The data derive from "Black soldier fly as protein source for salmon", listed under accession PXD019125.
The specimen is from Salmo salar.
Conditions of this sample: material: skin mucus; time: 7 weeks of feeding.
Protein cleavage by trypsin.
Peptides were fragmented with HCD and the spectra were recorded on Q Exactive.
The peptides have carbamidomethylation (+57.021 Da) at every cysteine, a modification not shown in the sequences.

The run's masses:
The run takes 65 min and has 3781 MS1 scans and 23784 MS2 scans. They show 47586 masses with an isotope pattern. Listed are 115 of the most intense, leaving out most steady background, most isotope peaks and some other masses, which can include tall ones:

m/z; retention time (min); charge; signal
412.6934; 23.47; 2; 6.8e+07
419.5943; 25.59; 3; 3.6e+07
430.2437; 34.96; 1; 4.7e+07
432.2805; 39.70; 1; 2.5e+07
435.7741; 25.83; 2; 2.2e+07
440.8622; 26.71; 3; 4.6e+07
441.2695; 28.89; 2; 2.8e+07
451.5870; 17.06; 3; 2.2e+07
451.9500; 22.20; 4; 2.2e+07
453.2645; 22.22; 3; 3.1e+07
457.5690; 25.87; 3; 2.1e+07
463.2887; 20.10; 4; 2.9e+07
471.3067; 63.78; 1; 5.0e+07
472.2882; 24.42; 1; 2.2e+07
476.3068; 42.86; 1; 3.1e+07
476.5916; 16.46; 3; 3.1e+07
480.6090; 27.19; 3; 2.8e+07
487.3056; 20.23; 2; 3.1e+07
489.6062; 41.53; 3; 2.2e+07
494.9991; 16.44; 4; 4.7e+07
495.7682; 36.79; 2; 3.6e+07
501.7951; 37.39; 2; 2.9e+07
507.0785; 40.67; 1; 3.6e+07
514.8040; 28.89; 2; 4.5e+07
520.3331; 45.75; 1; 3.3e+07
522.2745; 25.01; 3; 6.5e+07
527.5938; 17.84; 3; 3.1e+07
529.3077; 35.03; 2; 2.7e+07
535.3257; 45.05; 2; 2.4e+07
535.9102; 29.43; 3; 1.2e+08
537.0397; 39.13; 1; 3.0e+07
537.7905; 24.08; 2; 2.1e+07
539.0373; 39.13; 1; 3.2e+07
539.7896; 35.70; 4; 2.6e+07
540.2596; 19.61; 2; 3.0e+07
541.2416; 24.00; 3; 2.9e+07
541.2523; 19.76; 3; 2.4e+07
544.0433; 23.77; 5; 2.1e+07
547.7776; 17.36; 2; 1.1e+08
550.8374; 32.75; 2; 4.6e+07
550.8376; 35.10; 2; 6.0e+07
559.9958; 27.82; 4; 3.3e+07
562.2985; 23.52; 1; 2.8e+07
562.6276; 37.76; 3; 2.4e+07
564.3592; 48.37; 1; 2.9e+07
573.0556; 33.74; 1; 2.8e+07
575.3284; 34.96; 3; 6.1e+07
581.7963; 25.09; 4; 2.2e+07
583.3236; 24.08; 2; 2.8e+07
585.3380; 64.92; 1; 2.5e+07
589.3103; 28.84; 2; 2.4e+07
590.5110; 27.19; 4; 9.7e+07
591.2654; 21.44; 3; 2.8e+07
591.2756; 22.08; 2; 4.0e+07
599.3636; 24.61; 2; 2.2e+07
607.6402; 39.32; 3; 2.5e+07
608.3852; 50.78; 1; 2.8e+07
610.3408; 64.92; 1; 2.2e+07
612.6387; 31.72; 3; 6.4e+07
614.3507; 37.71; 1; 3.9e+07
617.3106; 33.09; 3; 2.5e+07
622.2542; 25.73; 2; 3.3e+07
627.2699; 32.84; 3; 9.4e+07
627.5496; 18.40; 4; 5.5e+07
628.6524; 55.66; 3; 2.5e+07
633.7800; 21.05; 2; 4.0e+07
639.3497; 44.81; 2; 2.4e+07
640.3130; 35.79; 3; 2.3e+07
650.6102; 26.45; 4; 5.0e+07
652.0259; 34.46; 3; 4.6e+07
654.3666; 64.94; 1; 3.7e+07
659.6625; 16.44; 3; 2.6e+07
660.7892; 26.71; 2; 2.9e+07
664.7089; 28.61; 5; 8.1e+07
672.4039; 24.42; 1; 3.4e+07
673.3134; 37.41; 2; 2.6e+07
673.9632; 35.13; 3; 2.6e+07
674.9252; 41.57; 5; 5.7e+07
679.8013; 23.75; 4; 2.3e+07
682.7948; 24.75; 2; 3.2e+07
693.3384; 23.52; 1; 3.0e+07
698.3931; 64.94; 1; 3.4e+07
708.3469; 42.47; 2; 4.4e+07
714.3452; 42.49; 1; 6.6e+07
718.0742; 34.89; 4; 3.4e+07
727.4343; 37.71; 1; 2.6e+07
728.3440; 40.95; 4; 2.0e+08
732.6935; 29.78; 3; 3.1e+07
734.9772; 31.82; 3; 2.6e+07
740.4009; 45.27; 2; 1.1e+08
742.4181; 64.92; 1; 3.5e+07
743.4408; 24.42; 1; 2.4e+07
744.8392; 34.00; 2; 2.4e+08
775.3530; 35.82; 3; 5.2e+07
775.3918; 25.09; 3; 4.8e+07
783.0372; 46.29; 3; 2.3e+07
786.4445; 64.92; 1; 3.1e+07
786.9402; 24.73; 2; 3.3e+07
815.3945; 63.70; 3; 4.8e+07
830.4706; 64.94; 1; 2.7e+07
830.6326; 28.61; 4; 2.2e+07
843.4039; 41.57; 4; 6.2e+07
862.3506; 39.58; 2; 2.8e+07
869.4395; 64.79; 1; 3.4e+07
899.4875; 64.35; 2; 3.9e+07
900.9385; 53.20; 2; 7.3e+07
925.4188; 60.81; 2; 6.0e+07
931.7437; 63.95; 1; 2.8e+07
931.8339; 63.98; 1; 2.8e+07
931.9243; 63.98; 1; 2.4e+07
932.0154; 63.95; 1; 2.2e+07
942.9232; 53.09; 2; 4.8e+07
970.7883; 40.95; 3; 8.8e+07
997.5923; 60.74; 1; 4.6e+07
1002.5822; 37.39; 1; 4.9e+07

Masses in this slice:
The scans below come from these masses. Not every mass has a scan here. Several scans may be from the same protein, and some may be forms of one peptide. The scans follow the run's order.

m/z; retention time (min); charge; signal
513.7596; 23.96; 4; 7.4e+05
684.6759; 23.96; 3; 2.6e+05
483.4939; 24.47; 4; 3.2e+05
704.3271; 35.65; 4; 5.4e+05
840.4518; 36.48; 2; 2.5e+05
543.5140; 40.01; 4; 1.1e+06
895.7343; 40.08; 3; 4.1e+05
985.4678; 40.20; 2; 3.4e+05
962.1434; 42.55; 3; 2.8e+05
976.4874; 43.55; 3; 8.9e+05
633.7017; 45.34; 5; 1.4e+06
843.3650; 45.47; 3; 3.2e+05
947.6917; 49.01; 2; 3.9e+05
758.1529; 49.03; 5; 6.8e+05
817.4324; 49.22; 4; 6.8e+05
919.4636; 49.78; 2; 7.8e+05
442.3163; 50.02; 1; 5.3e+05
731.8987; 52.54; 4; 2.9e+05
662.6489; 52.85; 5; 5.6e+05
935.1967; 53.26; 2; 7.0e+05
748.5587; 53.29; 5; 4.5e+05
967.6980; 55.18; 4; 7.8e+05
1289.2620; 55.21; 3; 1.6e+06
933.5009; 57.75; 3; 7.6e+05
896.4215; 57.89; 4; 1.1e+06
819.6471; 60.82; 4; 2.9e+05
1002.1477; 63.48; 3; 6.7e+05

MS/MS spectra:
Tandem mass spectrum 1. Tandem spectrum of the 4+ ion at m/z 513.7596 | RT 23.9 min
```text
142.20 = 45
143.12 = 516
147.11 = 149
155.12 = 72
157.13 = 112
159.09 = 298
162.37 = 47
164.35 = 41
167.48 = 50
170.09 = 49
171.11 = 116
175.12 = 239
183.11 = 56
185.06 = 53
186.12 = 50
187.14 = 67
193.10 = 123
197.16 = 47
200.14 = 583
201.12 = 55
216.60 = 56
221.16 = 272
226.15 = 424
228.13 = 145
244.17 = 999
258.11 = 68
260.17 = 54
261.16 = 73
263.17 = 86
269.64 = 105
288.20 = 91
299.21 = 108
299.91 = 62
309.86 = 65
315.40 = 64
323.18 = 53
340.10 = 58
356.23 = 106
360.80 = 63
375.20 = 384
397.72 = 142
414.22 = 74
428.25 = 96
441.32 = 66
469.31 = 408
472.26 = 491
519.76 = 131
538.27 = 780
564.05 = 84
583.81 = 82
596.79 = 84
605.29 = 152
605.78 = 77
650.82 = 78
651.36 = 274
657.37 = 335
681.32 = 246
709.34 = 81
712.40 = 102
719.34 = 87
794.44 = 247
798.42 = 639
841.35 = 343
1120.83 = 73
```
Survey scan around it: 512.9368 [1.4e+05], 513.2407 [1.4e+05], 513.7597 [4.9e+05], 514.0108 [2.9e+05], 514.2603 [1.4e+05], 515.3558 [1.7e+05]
Shortlist:
1. GLKGIENMDNWHGKPMPK 99%
From: Transketolase (TKT, B5X4R7)
Annotation: {"y1": 147.11, "y2": 244.17, "y3": 375.20, "y4": 472.26, "y6": 657.37, "y7": 794.44, "y7++": 397.72, "y10++": 605.29, "b2": 171.11, "b3": 299.21, "b4": 356.23, "b5": 469.31, "b7": 712.40, "y10-NH3++": 596.79, "b5-H2O++": 226.15, "a2": 143.12, "a5": 441.32, "int KG": 186.12, "int HGK": 323.18, "int GKPM": 414.22, "int KGIE": 428.25, "immonium W": 159.09}

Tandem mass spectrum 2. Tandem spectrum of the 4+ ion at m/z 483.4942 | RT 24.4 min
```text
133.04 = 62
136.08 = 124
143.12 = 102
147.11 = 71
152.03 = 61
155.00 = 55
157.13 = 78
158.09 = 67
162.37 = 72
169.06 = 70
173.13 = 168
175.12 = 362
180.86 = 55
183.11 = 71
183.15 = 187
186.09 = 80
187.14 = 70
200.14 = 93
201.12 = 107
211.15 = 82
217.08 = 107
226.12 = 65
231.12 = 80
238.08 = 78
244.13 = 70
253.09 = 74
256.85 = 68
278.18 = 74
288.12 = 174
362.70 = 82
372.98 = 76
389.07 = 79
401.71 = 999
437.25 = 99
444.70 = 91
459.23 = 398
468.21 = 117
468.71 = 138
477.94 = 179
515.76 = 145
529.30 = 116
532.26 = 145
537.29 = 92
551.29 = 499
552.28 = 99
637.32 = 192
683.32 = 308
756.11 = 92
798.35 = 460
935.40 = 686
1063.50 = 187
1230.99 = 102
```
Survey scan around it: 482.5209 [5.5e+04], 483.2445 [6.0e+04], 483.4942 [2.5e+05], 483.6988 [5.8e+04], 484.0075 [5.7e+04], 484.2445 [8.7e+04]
Shortlist:
1. LGQSEAAPLKHDMDVYR via the M+1 peak 99%
From: Transketolase (TKT, B5X4R7)
Annotation: {"y1": 175.12, "y3": 437.25, "y4": 552.28, "y5": 683.32, "y6": 798.35, "y7": 935.40, "y7++": 468.21, "y8": 1063.50, "y8++": 532.26, "y10++": 637.32, "y1-NH3": 158.09, "a2": 143.12, "int SEA": 288.12, "immonium Y": 136.08, "y7++ iso1": 468.71}

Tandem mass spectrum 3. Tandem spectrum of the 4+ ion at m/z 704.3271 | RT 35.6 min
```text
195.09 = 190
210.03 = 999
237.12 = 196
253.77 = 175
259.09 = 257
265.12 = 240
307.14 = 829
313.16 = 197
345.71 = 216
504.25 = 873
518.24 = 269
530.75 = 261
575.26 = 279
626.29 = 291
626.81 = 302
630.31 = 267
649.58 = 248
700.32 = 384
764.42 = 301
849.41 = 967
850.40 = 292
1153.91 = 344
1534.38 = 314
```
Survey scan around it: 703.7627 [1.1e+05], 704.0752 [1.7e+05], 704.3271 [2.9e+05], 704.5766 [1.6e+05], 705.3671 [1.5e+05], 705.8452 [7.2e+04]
Shortlist:
1. KRCEAFGWNTYVVDGHDVEELCK via the M+2 peak 60%
From: Transketolase (TKT, B5X4R7), if the peptide is right
Annotation: {"y2": 307.14, "y12++": 700.32, "b7": 849.41, "b8++": 518.24, "b9++": 575.26}

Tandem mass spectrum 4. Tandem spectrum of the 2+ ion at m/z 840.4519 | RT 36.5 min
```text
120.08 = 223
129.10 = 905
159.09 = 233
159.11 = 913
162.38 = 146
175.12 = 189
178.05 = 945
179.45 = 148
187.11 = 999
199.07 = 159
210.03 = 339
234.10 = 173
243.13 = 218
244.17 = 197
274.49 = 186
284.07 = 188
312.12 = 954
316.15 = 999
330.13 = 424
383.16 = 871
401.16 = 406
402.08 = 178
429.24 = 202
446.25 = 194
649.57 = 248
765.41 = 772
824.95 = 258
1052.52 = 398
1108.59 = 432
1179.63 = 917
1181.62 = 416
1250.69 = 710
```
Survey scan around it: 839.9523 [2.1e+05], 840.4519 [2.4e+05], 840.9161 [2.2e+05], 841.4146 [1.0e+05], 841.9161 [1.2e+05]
Shortlist:
1. SVELAANTKGICFIR via the M+1 peak 50%
2. SVELAANTKGICFLR via the M+1 peak 50%
The I/L forms fit the peaks equally well.
From: Transketolase (TKT, B5X4R7)
Annotation (top candidate): {"y1": 175.12, "y6": 765.41, "y9": 1108.59, "y10": 1179.63, "b2": 187.11, "b3": 316.15, "b4": 429.24, "a2": 159.11, "int EL": 243.13, "immonium F": 120.08}

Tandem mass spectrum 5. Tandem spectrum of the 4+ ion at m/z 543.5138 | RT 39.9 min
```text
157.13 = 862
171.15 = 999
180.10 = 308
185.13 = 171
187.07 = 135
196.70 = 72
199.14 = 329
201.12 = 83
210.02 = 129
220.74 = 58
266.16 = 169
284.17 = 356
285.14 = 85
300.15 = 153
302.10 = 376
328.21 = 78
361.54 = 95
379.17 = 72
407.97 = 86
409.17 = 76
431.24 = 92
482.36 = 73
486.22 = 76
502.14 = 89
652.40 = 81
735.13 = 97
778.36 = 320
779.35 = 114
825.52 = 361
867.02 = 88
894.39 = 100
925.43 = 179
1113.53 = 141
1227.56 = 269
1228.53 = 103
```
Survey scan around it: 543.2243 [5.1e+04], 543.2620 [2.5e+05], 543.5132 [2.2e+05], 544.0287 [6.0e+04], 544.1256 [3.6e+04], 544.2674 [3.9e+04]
Shortlist:
1. VVALDADMKNSTFSEMFHK via the M+1 peak 90%
From: Transketolase (TKT, B5X4R7)
Annotation: {"y2": 284.17, "y3": 431.24, "y6": 778.36, "y7": 925.43, "y10": 1227.56, "y15++": 894.39, "b2": 199.14, "y2-H2O": 266.16, "a2": 171.15, "int AL-CO": 157.13, "int AL": 185.13, "int DA": 187.07, "int FH": 285.14, "int ALD": 300.15, "int DAD": 302.10}

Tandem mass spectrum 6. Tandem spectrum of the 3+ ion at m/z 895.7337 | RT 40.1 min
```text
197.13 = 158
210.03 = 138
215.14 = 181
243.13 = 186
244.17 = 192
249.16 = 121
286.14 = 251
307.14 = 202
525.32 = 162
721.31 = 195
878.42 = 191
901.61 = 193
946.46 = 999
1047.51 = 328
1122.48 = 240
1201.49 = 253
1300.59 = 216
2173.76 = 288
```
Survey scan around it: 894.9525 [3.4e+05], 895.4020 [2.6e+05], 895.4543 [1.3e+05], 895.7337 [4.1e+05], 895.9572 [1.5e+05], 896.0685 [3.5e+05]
Shortlist:
1. RCEAFGWNTYVVDGHDVEELCK via the M+1 peak 60%
From: Transketolase (TKT, B5X4R7), if the peptide is right
Annotation: {"y2": 307.14, "y10": 1201.49, "y11": 1300.59, "b6": 721.31, "b9": 1122.48}

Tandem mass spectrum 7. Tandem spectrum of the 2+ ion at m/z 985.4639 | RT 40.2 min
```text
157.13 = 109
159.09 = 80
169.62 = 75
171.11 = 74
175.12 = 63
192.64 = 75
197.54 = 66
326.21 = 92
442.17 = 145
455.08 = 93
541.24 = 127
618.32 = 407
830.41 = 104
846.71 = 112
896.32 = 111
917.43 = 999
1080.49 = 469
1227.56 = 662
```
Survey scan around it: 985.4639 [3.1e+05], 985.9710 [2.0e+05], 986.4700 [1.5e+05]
Shortlist:
1. AIPTCTVFYPSDGVSAER 90%
From: a variant or close relative of Transketolase (TKT, B5X4R7)
Annotation: {"y1": 175.12, "y6": 618.32, "y9": 917.43, "y10": 1080.49, "y11": 1227.56, "a2": 157.13}

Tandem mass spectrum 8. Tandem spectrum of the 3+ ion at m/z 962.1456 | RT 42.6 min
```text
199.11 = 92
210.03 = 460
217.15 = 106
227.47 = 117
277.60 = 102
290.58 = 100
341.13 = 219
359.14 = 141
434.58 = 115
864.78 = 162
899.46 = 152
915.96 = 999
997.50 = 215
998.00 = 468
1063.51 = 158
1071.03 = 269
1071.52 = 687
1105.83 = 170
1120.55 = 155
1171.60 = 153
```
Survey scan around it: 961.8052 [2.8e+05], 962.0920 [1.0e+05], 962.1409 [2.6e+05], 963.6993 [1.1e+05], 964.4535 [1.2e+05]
Shortlist:
1. AIPTCTVFYPSDGVSAERSVELAANTK via the M+1 peak 60%
From: a variant or close relative of Transketolase (TKT, B5X4R7), if the peptide is right
Annotation: {"y18++": 915.96, "y19++": 997.50, "y20++": 1071.03, "y21++": 1120.55, "int PTC-H2O": 341.13, "int PTC": 359.14, "y19++ iso1": 998.00, "y20++ iso1": 1071.52}

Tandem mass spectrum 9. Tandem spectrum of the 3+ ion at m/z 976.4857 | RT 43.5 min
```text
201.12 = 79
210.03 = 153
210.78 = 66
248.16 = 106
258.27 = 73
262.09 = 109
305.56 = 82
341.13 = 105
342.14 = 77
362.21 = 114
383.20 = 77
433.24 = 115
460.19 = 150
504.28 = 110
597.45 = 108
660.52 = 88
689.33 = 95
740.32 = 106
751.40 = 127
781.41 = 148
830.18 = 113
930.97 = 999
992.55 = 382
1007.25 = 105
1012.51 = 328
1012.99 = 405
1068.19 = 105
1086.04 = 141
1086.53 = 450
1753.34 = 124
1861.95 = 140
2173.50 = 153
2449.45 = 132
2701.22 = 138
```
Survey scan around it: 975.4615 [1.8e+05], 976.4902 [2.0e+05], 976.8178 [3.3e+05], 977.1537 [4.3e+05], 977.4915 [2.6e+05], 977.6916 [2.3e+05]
Shortlist:
1. AIPTCTLFYPSDGVSTERSVELAANTK 90%
From: Transketolase (TKT, B5X4R7)
Annotation: {"y2": 248.16, "y3": 362.21, "y4": 433.24, "y5": 504.28, "y15++": 781.41, "y18++": 930.97, "y19++": 1012.51, "y20++": 1086.04, "int PTCT": 460.19}

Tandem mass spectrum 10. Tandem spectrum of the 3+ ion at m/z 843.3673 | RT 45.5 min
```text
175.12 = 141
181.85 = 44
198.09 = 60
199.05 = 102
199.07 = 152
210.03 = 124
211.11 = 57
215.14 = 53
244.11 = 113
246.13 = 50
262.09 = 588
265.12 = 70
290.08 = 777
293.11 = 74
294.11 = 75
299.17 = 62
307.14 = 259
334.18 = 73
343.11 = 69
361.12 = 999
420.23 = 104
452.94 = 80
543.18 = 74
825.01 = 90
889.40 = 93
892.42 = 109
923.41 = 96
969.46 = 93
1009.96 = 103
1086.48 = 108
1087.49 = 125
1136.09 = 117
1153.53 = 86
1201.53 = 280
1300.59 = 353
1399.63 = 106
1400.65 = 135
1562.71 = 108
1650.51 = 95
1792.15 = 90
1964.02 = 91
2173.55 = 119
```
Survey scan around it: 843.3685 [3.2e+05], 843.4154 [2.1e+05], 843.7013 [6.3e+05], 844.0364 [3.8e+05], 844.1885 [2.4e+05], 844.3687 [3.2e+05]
Shortlist:
1. CEAFGWNTYVVDGHDVEELCK 99%
From: Transketolase (TKT, B5X4R7)
Annotation: {"y2": 307.14, "y3": 420.23, "y7": 892.42, "y9": 1086.48, "y10": 1201.53, "y11": 1300.59, "y12": 1399.63, "y13": 1562.71, "y15++": 889.40, "b2": 290.08, "b3": 361.12, "b3-H2O": 343.11, "a2": 262.09, "int GW": 244.11, "int TY": 265.12, "y9 iso1": 1087.49}

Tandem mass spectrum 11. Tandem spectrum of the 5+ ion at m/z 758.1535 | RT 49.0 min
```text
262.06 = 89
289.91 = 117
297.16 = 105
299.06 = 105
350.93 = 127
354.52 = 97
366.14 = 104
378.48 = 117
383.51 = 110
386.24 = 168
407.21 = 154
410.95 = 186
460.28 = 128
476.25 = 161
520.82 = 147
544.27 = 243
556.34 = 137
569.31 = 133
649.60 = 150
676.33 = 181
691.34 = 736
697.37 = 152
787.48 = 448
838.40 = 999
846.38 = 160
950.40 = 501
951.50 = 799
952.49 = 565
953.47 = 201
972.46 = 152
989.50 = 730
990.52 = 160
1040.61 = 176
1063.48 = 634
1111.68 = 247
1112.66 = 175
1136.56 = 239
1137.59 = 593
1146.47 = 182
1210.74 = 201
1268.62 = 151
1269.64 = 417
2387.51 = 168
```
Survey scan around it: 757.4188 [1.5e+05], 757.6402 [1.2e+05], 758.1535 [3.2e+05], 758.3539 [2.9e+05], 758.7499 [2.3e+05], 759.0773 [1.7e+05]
Shortlist:
1. INSVKATCASNSGHPTTCCSAAELMSVLFFHTMR via the M+1 peak 60%
From: Transketolase (TKT, B5X4R7), if the peptide is right
Annotation: {"y3": 407.21, "y4": 544.27, "y5": 691.34, "y6": 838.40, "y7": 951.50, "y7++": 476.25, "y9": 1137.59, "y10": 1268.62, "b3-H2O": 297.16, "int SVKA": 386.24}

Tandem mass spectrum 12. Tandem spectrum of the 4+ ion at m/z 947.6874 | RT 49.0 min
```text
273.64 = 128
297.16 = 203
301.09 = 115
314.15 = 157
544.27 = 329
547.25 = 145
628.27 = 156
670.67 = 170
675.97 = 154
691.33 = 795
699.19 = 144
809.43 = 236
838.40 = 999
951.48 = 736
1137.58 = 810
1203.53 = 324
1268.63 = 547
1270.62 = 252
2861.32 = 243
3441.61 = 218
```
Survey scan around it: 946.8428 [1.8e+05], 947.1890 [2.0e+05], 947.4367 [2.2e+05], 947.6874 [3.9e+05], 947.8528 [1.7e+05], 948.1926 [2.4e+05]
Shortlist:
1. INSVKATCASNSGHPTTCCSAAELMSVLFFHTMR via the M+2 peak 45%
2. INSVKATCASN(deam)SGHPTTCCSAAELMSVLFFHTMR via the M+1 peak 10%
The extra dalton could be deamidation or an isotope peak.
From: Transketolase (TKT, B5X4R7), if the peptide is right
Annotation (top candidate): {"y4": 544.27, "y5": 691.33, "y6": 838.40, "y7": 951.48, "y9": 1137.58, "y10": 1268.63, "b3-H2O": 297.16}

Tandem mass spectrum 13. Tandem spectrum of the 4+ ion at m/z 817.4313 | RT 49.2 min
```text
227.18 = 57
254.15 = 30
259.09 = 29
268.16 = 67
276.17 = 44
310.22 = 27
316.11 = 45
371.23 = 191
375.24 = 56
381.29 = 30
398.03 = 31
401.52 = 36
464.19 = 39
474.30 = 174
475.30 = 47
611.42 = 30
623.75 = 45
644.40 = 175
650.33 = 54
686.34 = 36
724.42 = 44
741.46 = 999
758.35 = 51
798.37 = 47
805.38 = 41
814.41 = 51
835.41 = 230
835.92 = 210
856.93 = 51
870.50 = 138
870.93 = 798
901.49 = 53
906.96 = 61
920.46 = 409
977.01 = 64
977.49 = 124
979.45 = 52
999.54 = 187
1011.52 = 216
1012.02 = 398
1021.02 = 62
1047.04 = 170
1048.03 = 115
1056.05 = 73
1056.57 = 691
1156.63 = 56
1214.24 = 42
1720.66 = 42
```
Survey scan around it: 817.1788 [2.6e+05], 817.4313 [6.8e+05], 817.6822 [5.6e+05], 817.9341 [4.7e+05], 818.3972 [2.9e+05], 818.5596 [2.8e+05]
Shortlist:
1. IITVEDHYREGGLGEAVLSAVGEEPGIVVTR via the M+1 peak 90%
From: a variant or close relative of Transketolase (TKT, B5X4R7)
Annotation: {"y2": 276.17, "y3": 375.24, "y4": 474.30, "y6": 644.40, "y7": 741.46, "y7++": 371.23, "y8": 870.50, "y9": 999.54, "y10": 1056.57, "b2": 227.18, "b15++": 835.41, "b16++": 870.93, "b17++": 920.46, "b18++": 977.01, "b20++": 1056.05, "y7-NH3": 724.42, "b3-H2O": 310.22, "b19-H2O++": 1011.52, "b19-NH3++": 1012.02, "b20-H2O++": 1047.04, "int EE": 259.09, "int PGI": 268.16, "int GEE": 316.11}

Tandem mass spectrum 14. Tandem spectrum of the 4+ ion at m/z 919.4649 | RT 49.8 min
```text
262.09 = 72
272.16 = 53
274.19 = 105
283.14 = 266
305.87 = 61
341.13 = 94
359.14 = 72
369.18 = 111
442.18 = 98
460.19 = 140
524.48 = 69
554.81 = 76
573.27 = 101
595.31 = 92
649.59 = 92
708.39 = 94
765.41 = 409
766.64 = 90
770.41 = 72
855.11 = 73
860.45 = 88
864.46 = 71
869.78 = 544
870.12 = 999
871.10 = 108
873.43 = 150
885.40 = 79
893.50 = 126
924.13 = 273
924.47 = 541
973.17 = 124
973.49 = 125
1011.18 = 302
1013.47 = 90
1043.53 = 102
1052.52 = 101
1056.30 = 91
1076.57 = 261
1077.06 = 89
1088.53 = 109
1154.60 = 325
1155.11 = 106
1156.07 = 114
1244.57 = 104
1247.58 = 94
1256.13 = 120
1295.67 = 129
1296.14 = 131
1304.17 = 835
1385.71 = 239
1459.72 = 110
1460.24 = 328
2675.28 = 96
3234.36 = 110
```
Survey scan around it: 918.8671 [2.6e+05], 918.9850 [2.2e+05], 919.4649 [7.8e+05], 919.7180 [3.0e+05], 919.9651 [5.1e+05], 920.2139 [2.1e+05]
Shortlist:
1. AIPTCTLFYPSDGVSTERSVELAANTKGICFLR via the M+1 peak 90%
From: Transketolase (TKT, B5X4R7)
Annotation: {"y4": 595.31, "y5": 708.39, "y6": 765.41, "y7": 893.50, "y9++": 554.81, "y19++": 1076.57, "y21++": 1154.60, "y24++": 1304.17, "y24+++": 869.78, "y25++": 1385.71, "y25+++": 924.13, "y26+++": 973.17, "b21++": 1156.07, "y24-NH3++": 1295.67, "int PTC-H2O": 341.13, "int PTC": 359.14, "int PTCT": 460.19, "int PTCTL": 573.27, "y24+++ iso1": 870.12, "y25+++ iso1": 924.47}

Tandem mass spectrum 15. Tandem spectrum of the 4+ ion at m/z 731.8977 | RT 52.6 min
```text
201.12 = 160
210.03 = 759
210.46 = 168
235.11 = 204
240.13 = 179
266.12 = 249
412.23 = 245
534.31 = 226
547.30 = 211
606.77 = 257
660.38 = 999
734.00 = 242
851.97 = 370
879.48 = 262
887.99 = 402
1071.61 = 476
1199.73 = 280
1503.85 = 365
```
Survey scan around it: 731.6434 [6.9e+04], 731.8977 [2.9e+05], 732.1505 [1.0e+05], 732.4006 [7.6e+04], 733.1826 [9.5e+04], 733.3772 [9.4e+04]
Shortlist:
1. GHAAPILYAAWAEAGFVKEADLINLRK 90%
From: Transketolase (TKT, B5X4R7)
Annotation: {"y9": 1071.61, "y10": 1199.73, "y15++": 851.97, "b3": 266.12, "b6": 547.30, "b7": 660.38, "b8++": 412.23, "int YA": 235.11, "int AAP": 240.13}

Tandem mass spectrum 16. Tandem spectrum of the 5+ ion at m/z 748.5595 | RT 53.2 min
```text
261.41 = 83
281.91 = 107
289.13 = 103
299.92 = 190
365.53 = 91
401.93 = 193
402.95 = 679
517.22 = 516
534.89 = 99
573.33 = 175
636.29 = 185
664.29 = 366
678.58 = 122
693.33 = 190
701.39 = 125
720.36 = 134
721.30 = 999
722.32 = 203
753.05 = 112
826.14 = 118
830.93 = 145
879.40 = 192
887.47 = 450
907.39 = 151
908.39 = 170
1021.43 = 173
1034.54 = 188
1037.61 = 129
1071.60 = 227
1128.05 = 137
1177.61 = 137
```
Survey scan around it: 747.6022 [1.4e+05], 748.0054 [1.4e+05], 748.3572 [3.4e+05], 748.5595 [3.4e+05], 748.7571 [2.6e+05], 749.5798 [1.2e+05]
Shortlist:
1. RCEAFGWNTYVVDGHDVEELCKALWQAQQVK via the M+2 peak 90%
From: Transketolase (TKT, B5X4R7)
Annotation: {"y5": 573.33, "y6": 701.39, "y7": 887.47, "y9": 1071.60, "b4": 517.22, "b5": 664.29, "b6": 721.30, "b7": 907.39, "b8": 1021.43, "a5": 636.29, "a7": 879.40, "int CK": 289.13, "b7 iso1": 908.39}

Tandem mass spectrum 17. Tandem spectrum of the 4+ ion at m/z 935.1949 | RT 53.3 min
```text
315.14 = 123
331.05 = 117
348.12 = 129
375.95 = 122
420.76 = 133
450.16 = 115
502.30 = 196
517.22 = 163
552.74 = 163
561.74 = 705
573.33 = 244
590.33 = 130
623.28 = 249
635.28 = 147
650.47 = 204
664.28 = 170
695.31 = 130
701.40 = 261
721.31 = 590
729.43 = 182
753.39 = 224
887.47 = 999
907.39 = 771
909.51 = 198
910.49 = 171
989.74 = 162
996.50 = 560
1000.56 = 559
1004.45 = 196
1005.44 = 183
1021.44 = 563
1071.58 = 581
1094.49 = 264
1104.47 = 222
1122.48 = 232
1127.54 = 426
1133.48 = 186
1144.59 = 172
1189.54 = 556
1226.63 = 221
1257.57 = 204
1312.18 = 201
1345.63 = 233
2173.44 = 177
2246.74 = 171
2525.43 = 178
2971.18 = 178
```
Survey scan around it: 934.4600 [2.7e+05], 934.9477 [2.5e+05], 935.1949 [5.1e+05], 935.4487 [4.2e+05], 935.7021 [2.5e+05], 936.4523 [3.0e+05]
Shortlist:
1. RCEAFGWNTYVVDGHDVEELCKALWQAQQVK via the M+1 peak 99%
From: Transketolase (TKT, B5X4R7)
Annotation: {"y4": 502.30, "y5": 573.33, "y6": 701.40, "y7": 887.47, "y8": 1000.56, "y9": 1071.58, "y19++": 1127.54, "y21++": 1226.63, "b4": 517.22, "b5": 664.28, "b6": 721.31, "b7": 907.39, "b8": 1021.44, "b9": 1122.48, "b9++": 561.74, "b20++": 1189.54, "b9-H2O": 1104.47, "b9-H2O++": 552.74, "int WQ": 315.14}

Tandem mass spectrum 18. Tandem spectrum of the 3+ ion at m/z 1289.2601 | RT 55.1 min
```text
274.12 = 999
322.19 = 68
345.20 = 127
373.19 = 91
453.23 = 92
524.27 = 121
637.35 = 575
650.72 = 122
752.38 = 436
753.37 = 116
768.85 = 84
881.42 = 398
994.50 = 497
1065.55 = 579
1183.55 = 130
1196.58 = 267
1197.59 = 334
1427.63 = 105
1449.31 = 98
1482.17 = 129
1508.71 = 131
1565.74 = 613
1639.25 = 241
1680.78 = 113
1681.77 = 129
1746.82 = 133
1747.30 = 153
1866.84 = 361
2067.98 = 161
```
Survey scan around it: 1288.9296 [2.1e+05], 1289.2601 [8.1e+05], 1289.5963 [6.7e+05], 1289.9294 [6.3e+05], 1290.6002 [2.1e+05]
Shortlist:
1. MAAVSESNIN(deam)LAGSHCGVSIGEDGPSQMALEDIAMFR 80%
2. MAAVSESN(deam)INLAGSHCGVSIGEDGPSQMALEDIAMFR 5%
3. MAAVSESNINLAGSHCGVSIGEDGPSQMALEDIAMFR via the M+1 peak 5%
The extra dalton could be deamidation or an isotope peak.
From: Transketolase (TKT, B5X4R7)
Annotation (top candidate): {"y2": 322.19, "y3": 453.23, "y4": 524.27, "y5": 637.35, "y6": 752.38, "y7": 881.42, "y8": 994.50, "y9": 1065.55, "y10": 1196.58, "y14": 1565.74, "y15": 1680.78, "y17": 1866.84, "y28++": 1482.17, "y31++": 1639.25, "y33++": 1747.30, "b3": 274.12, "b4": 373.19, "b29-H2O++": 1427.63, "a4": 345.20, "y10 iso1": 1197.59}

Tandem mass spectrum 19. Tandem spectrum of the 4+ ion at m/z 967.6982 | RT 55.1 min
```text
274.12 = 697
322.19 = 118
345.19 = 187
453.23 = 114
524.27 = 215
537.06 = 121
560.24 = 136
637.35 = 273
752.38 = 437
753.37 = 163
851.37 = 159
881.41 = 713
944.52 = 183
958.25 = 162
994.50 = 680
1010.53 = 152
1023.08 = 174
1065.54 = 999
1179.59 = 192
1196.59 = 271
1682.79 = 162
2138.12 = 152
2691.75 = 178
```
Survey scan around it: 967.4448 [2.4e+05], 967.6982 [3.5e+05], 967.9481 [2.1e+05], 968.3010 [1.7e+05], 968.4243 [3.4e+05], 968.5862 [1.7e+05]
Shortlist:
1. MAAVSESNINLAGSHCGVSIGEDGPSQMALEDIAMFR via the M+3 peak 80%
From: Transketolase (TKT, B5X4R7), if the peptide is right
Annotation: {"y2": 322.19, "y3": 453.23, "y4": 524.27, "y5": 637.35, "y6": 752.38, "y7": 881.41, "y8": 994.50, "y9": 1065.54, "y10": 1196.59, "b3": 274.12}

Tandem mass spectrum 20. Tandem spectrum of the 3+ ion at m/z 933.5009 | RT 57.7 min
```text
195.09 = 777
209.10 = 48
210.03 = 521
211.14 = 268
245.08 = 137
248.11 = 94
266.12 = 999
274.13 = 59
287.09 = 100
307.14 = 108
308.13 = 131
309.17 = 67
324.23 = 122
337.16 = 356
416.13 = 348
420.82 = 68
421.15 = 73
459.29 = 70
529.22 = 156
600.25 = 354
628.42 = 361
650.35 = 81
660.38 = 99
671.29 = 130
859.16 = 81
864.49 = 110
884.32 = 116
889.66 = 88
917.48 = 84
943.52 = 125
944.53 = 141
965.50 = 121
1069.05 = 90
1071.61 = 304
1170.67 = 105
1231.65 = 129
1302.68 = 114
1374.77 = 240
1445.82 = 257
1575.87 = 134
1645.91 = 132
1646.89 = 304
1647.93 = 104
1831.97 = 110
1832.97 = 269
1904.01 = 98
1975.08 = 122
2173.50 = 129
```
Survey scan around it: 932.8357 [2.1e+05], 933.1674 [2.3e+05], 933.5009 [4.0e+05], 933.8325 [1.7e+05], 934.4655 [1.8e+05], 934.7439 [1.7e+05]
Shortlist:
1. GHAAPILYAAWAEAGFVKEADLINLR via the M+2 peak 90%
From: Transketolase (TKT, B5X4R7)
Annotation: {"y5": 628.42, "y8": 943.52, "y9": 1071.61, "y10": 1170.67, "y12": 1374.77, "y13": 1445.82, "y15": 1645.91, "y16": 1831.97, "y19++": 1069.05, "b2": 195.09, "b3": 266.12, "b4": 337.16, "b7": 660.38, "b10": 965.50, "b3-H2O": 248.11, "b25-H2O++": 1302.68, "a4": 309.17, "int HA": 209.10, "int PI": 211.14, "int PIL": 324.23, "y8 iso1": 944.53, "y16 iso1": 1832.97}

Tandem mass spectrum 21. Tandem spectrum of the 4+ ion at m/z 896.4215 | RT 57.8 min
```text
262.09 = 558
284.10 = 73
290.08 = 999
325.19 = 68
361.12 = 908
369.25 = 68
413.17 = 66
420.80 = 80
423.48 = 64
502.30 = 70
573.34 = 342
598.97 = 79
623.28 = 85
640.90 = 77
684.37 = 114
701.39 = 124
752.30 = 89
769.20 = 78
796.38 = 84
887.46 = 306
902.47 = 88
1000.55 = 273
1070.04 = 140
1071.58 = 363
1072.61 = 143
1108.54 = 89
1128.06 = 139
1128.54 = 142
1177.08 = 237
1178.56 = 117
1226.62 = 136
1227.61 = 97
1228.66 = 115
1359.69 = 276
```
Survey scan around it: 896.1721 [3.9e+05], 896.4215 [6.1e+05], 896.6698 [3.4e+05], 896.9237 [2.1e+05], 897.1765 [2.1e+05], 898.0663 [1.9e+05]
Shortlist:
1. CEAFGWNTYVVDGHDVEELCKALWQAQQVK via the M+2 peak 85%
From: Transketolase (TKT, B5X4R7)
Annotation: {"y4": 502.30, "y5": 573.34, "y6": 701.39, "y7": 887.46, "y8": 1000.55, "y9": 1071.58, "y18++": 1070.04, "y20++": 1177.08, "y21++": 1226.62, "b2": 290.08, "b3": 361.12, "y6-NH3": 684.37, "a2": 262.09}

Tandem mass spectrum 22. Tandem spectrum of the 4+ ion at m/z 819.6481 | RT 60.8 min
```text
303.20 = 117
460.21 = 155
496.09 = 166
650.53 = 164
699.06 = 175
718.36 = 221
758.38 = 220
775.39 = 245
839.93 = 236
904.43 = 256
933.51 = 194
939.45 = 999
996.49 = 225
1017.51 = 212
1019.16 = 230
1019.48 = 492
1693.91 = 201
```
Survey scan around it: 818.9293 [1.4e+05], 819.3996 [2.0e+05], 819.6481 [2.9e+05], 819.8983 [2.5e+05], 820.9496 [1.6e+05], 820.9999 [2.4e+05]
Shortlist:
1. AFPERFVECFIAEQNMVSVAIGCATRDR via the M+2 peak 60%
From: Transketolase (TKT, B5X4R7), if the peptide is right
Annotation: {"y13++": 718.36, "y14++": 775.39, "y17++": 939.45, "y26+++": 1019.16, "int PERFVE": 758.38}

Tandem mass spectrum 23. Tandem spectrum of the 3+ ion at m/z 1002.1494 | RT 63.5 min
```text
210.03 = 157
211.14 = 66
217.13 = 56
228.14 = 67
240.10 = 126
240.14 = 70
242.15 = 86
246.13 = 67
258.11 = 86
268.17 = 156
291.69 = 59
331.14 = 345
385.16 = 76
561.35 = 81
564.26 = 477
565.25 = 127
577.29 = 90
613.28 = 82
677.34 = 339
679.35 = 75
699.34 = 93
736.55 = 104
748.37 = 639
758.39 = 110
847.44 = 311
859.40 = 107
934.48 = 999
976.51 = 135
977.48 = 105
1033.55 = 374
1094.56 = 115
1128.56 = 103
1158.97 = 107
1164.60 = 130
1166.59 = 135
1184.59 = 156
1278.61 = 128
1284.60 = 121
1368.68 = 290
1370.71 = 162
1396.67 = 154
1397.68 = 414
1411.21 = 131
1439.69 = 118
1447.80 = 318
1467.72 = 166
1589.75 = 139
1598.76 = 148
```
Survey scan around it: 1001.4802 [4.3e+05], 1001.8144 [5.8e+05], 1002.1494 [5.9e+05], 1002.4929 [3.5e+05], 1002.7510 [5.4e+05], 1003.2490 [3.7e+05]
Shortlist:
1. AFPERFVECFIAEQNMVSVAIGCATR via the M+2 peak 90%
From: Transketolase (TKT, B5X4R7)
Annotation: {"y5": 564.26, "y6": 677.34, "y9": 934.48, "y10": 1033.55, "y11": 1164.60, "y12": 1278.61, "b6": 748.37, "b7": 847.44, "b11": 1396.67, "b12": 1467.72, "y15-NH3": 1589.75, "a11": 1368.68, "int EQ-H2O": 240.10, "int AIG": 242.15, "int EQ": 258.11, "int IGC": 331.14, "int PERFVE": 758.39, "b11 iso1": 1397.68}

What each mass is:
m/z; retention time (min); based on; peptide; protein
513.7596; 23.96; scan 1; GLKGIENMDNWHGKPMPK; TKT
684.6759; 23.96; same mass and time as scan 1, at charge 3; GLKGIENMDNWHGKPMPK; TKT
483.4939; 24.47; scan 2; LGQSEAAPLKHDMDVYR via the M+1 peak; TKT
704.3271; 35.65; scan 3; KRCEAFGWNTYVVDGHDVEELCK via the M+2 peak (uncertain); TKT, if the peptide is right
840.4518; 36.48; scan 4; SVELAANTKGICFIR via the M+1 peak (I or L uncertain); TKT
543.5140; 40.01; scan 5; VVALDADMKNSTFSEMFHK via the M+1 peak; TKT
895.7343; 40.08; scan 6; RCEAFGWNTYVVDGHDVEELCK via the M+1 peak (uncertain); TKT, if the peptide is right
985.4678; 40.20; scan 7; AIPTCTVFYPSDGVSAER; a variant or close relative of TKT
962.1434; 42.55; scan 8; AIPTCTVFYPSDGVSAERSVELAANTK via the M+1 peak (uncertain); a variant or close relative of TKT, if the peptide is right
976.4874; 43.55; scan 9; AIPTCTLFYPSDGVSTERSVELAANTK; TKT
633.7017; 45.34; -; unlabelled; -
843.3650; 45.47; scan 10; CEAFGWNTYVVDGHDVEELCK; TKT
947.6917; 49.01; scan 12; INSVKATCASNSGHPTTCCSAAELMSVLFFHTMR via the M+2 peak (only a guess); TKT, if the peptide is right
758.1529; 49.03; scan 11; INSVKATCASNSGHPTTCCSAAELMSVLFFHTMR via the M+1 peak (uncertain); TKT, if the peptide is right
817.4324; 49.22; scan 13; IITVEDHYREGGLGEAVLSAVGEEPGIVVTR via the M+1 peak; a variant or close relative of TKT
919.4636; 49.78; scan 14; AIPTCTLFYPSDGVSTERSVELAANTKGICFLR via the M+1 peak; TKT
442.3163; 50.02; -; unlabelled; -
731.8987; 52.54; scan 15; GHAAPILYAAWAEAGFVKEADLINLRK; TKT
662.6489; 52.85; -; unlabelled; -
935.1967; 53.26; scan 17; RCEAFGWNTYVVDGHDVEELCKALWQAQQVK via the M+1 peak; TKT
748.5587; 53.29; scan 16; RCEAFGWNTYVVDGHDVEELCKALWQAQQVK via the M+2 peak; TKT
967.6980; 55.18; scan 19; MAAVSESNINLAGSHCGVSIGEDGPSQMALEDIAMFR via the M+3 peak (uncertain); TKT, if the peptide is right
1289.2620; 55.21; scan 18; MAAVSESNIN(deam)LAGSHCGVSIGEDGPSQMALEDIAMFR (uncertain); TKT
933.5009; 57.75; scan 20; GHAAPILYAAWAEAGFVKEADLINLR via the M+2 peak; TKT
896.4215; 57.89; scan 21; CEAFGWNTYVVDGHDVEELCKALWQAQQVK via the M+2 peak; TKT
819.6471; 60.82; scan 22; AFPERFVECFIAEQNMVSVAIGCATRDR via the M+2 peak (uncertain); TKT, if the peptide is right
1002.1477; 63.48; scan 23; AFPERFVECFIAEQNMVSVAIGCATR via the M+2 peak; TKT

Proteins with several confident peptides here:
- Scans 1, 2, 4, 5, 7, 9, 10, 13, 14, 15, 16, 17, 18, 20, 21 and 23: 15 peptides of Transketolase (TKT, B5X4R7) or of its close relatives. Scans 3, 6, 8, 11, 12, 19 and 22 may belong here too.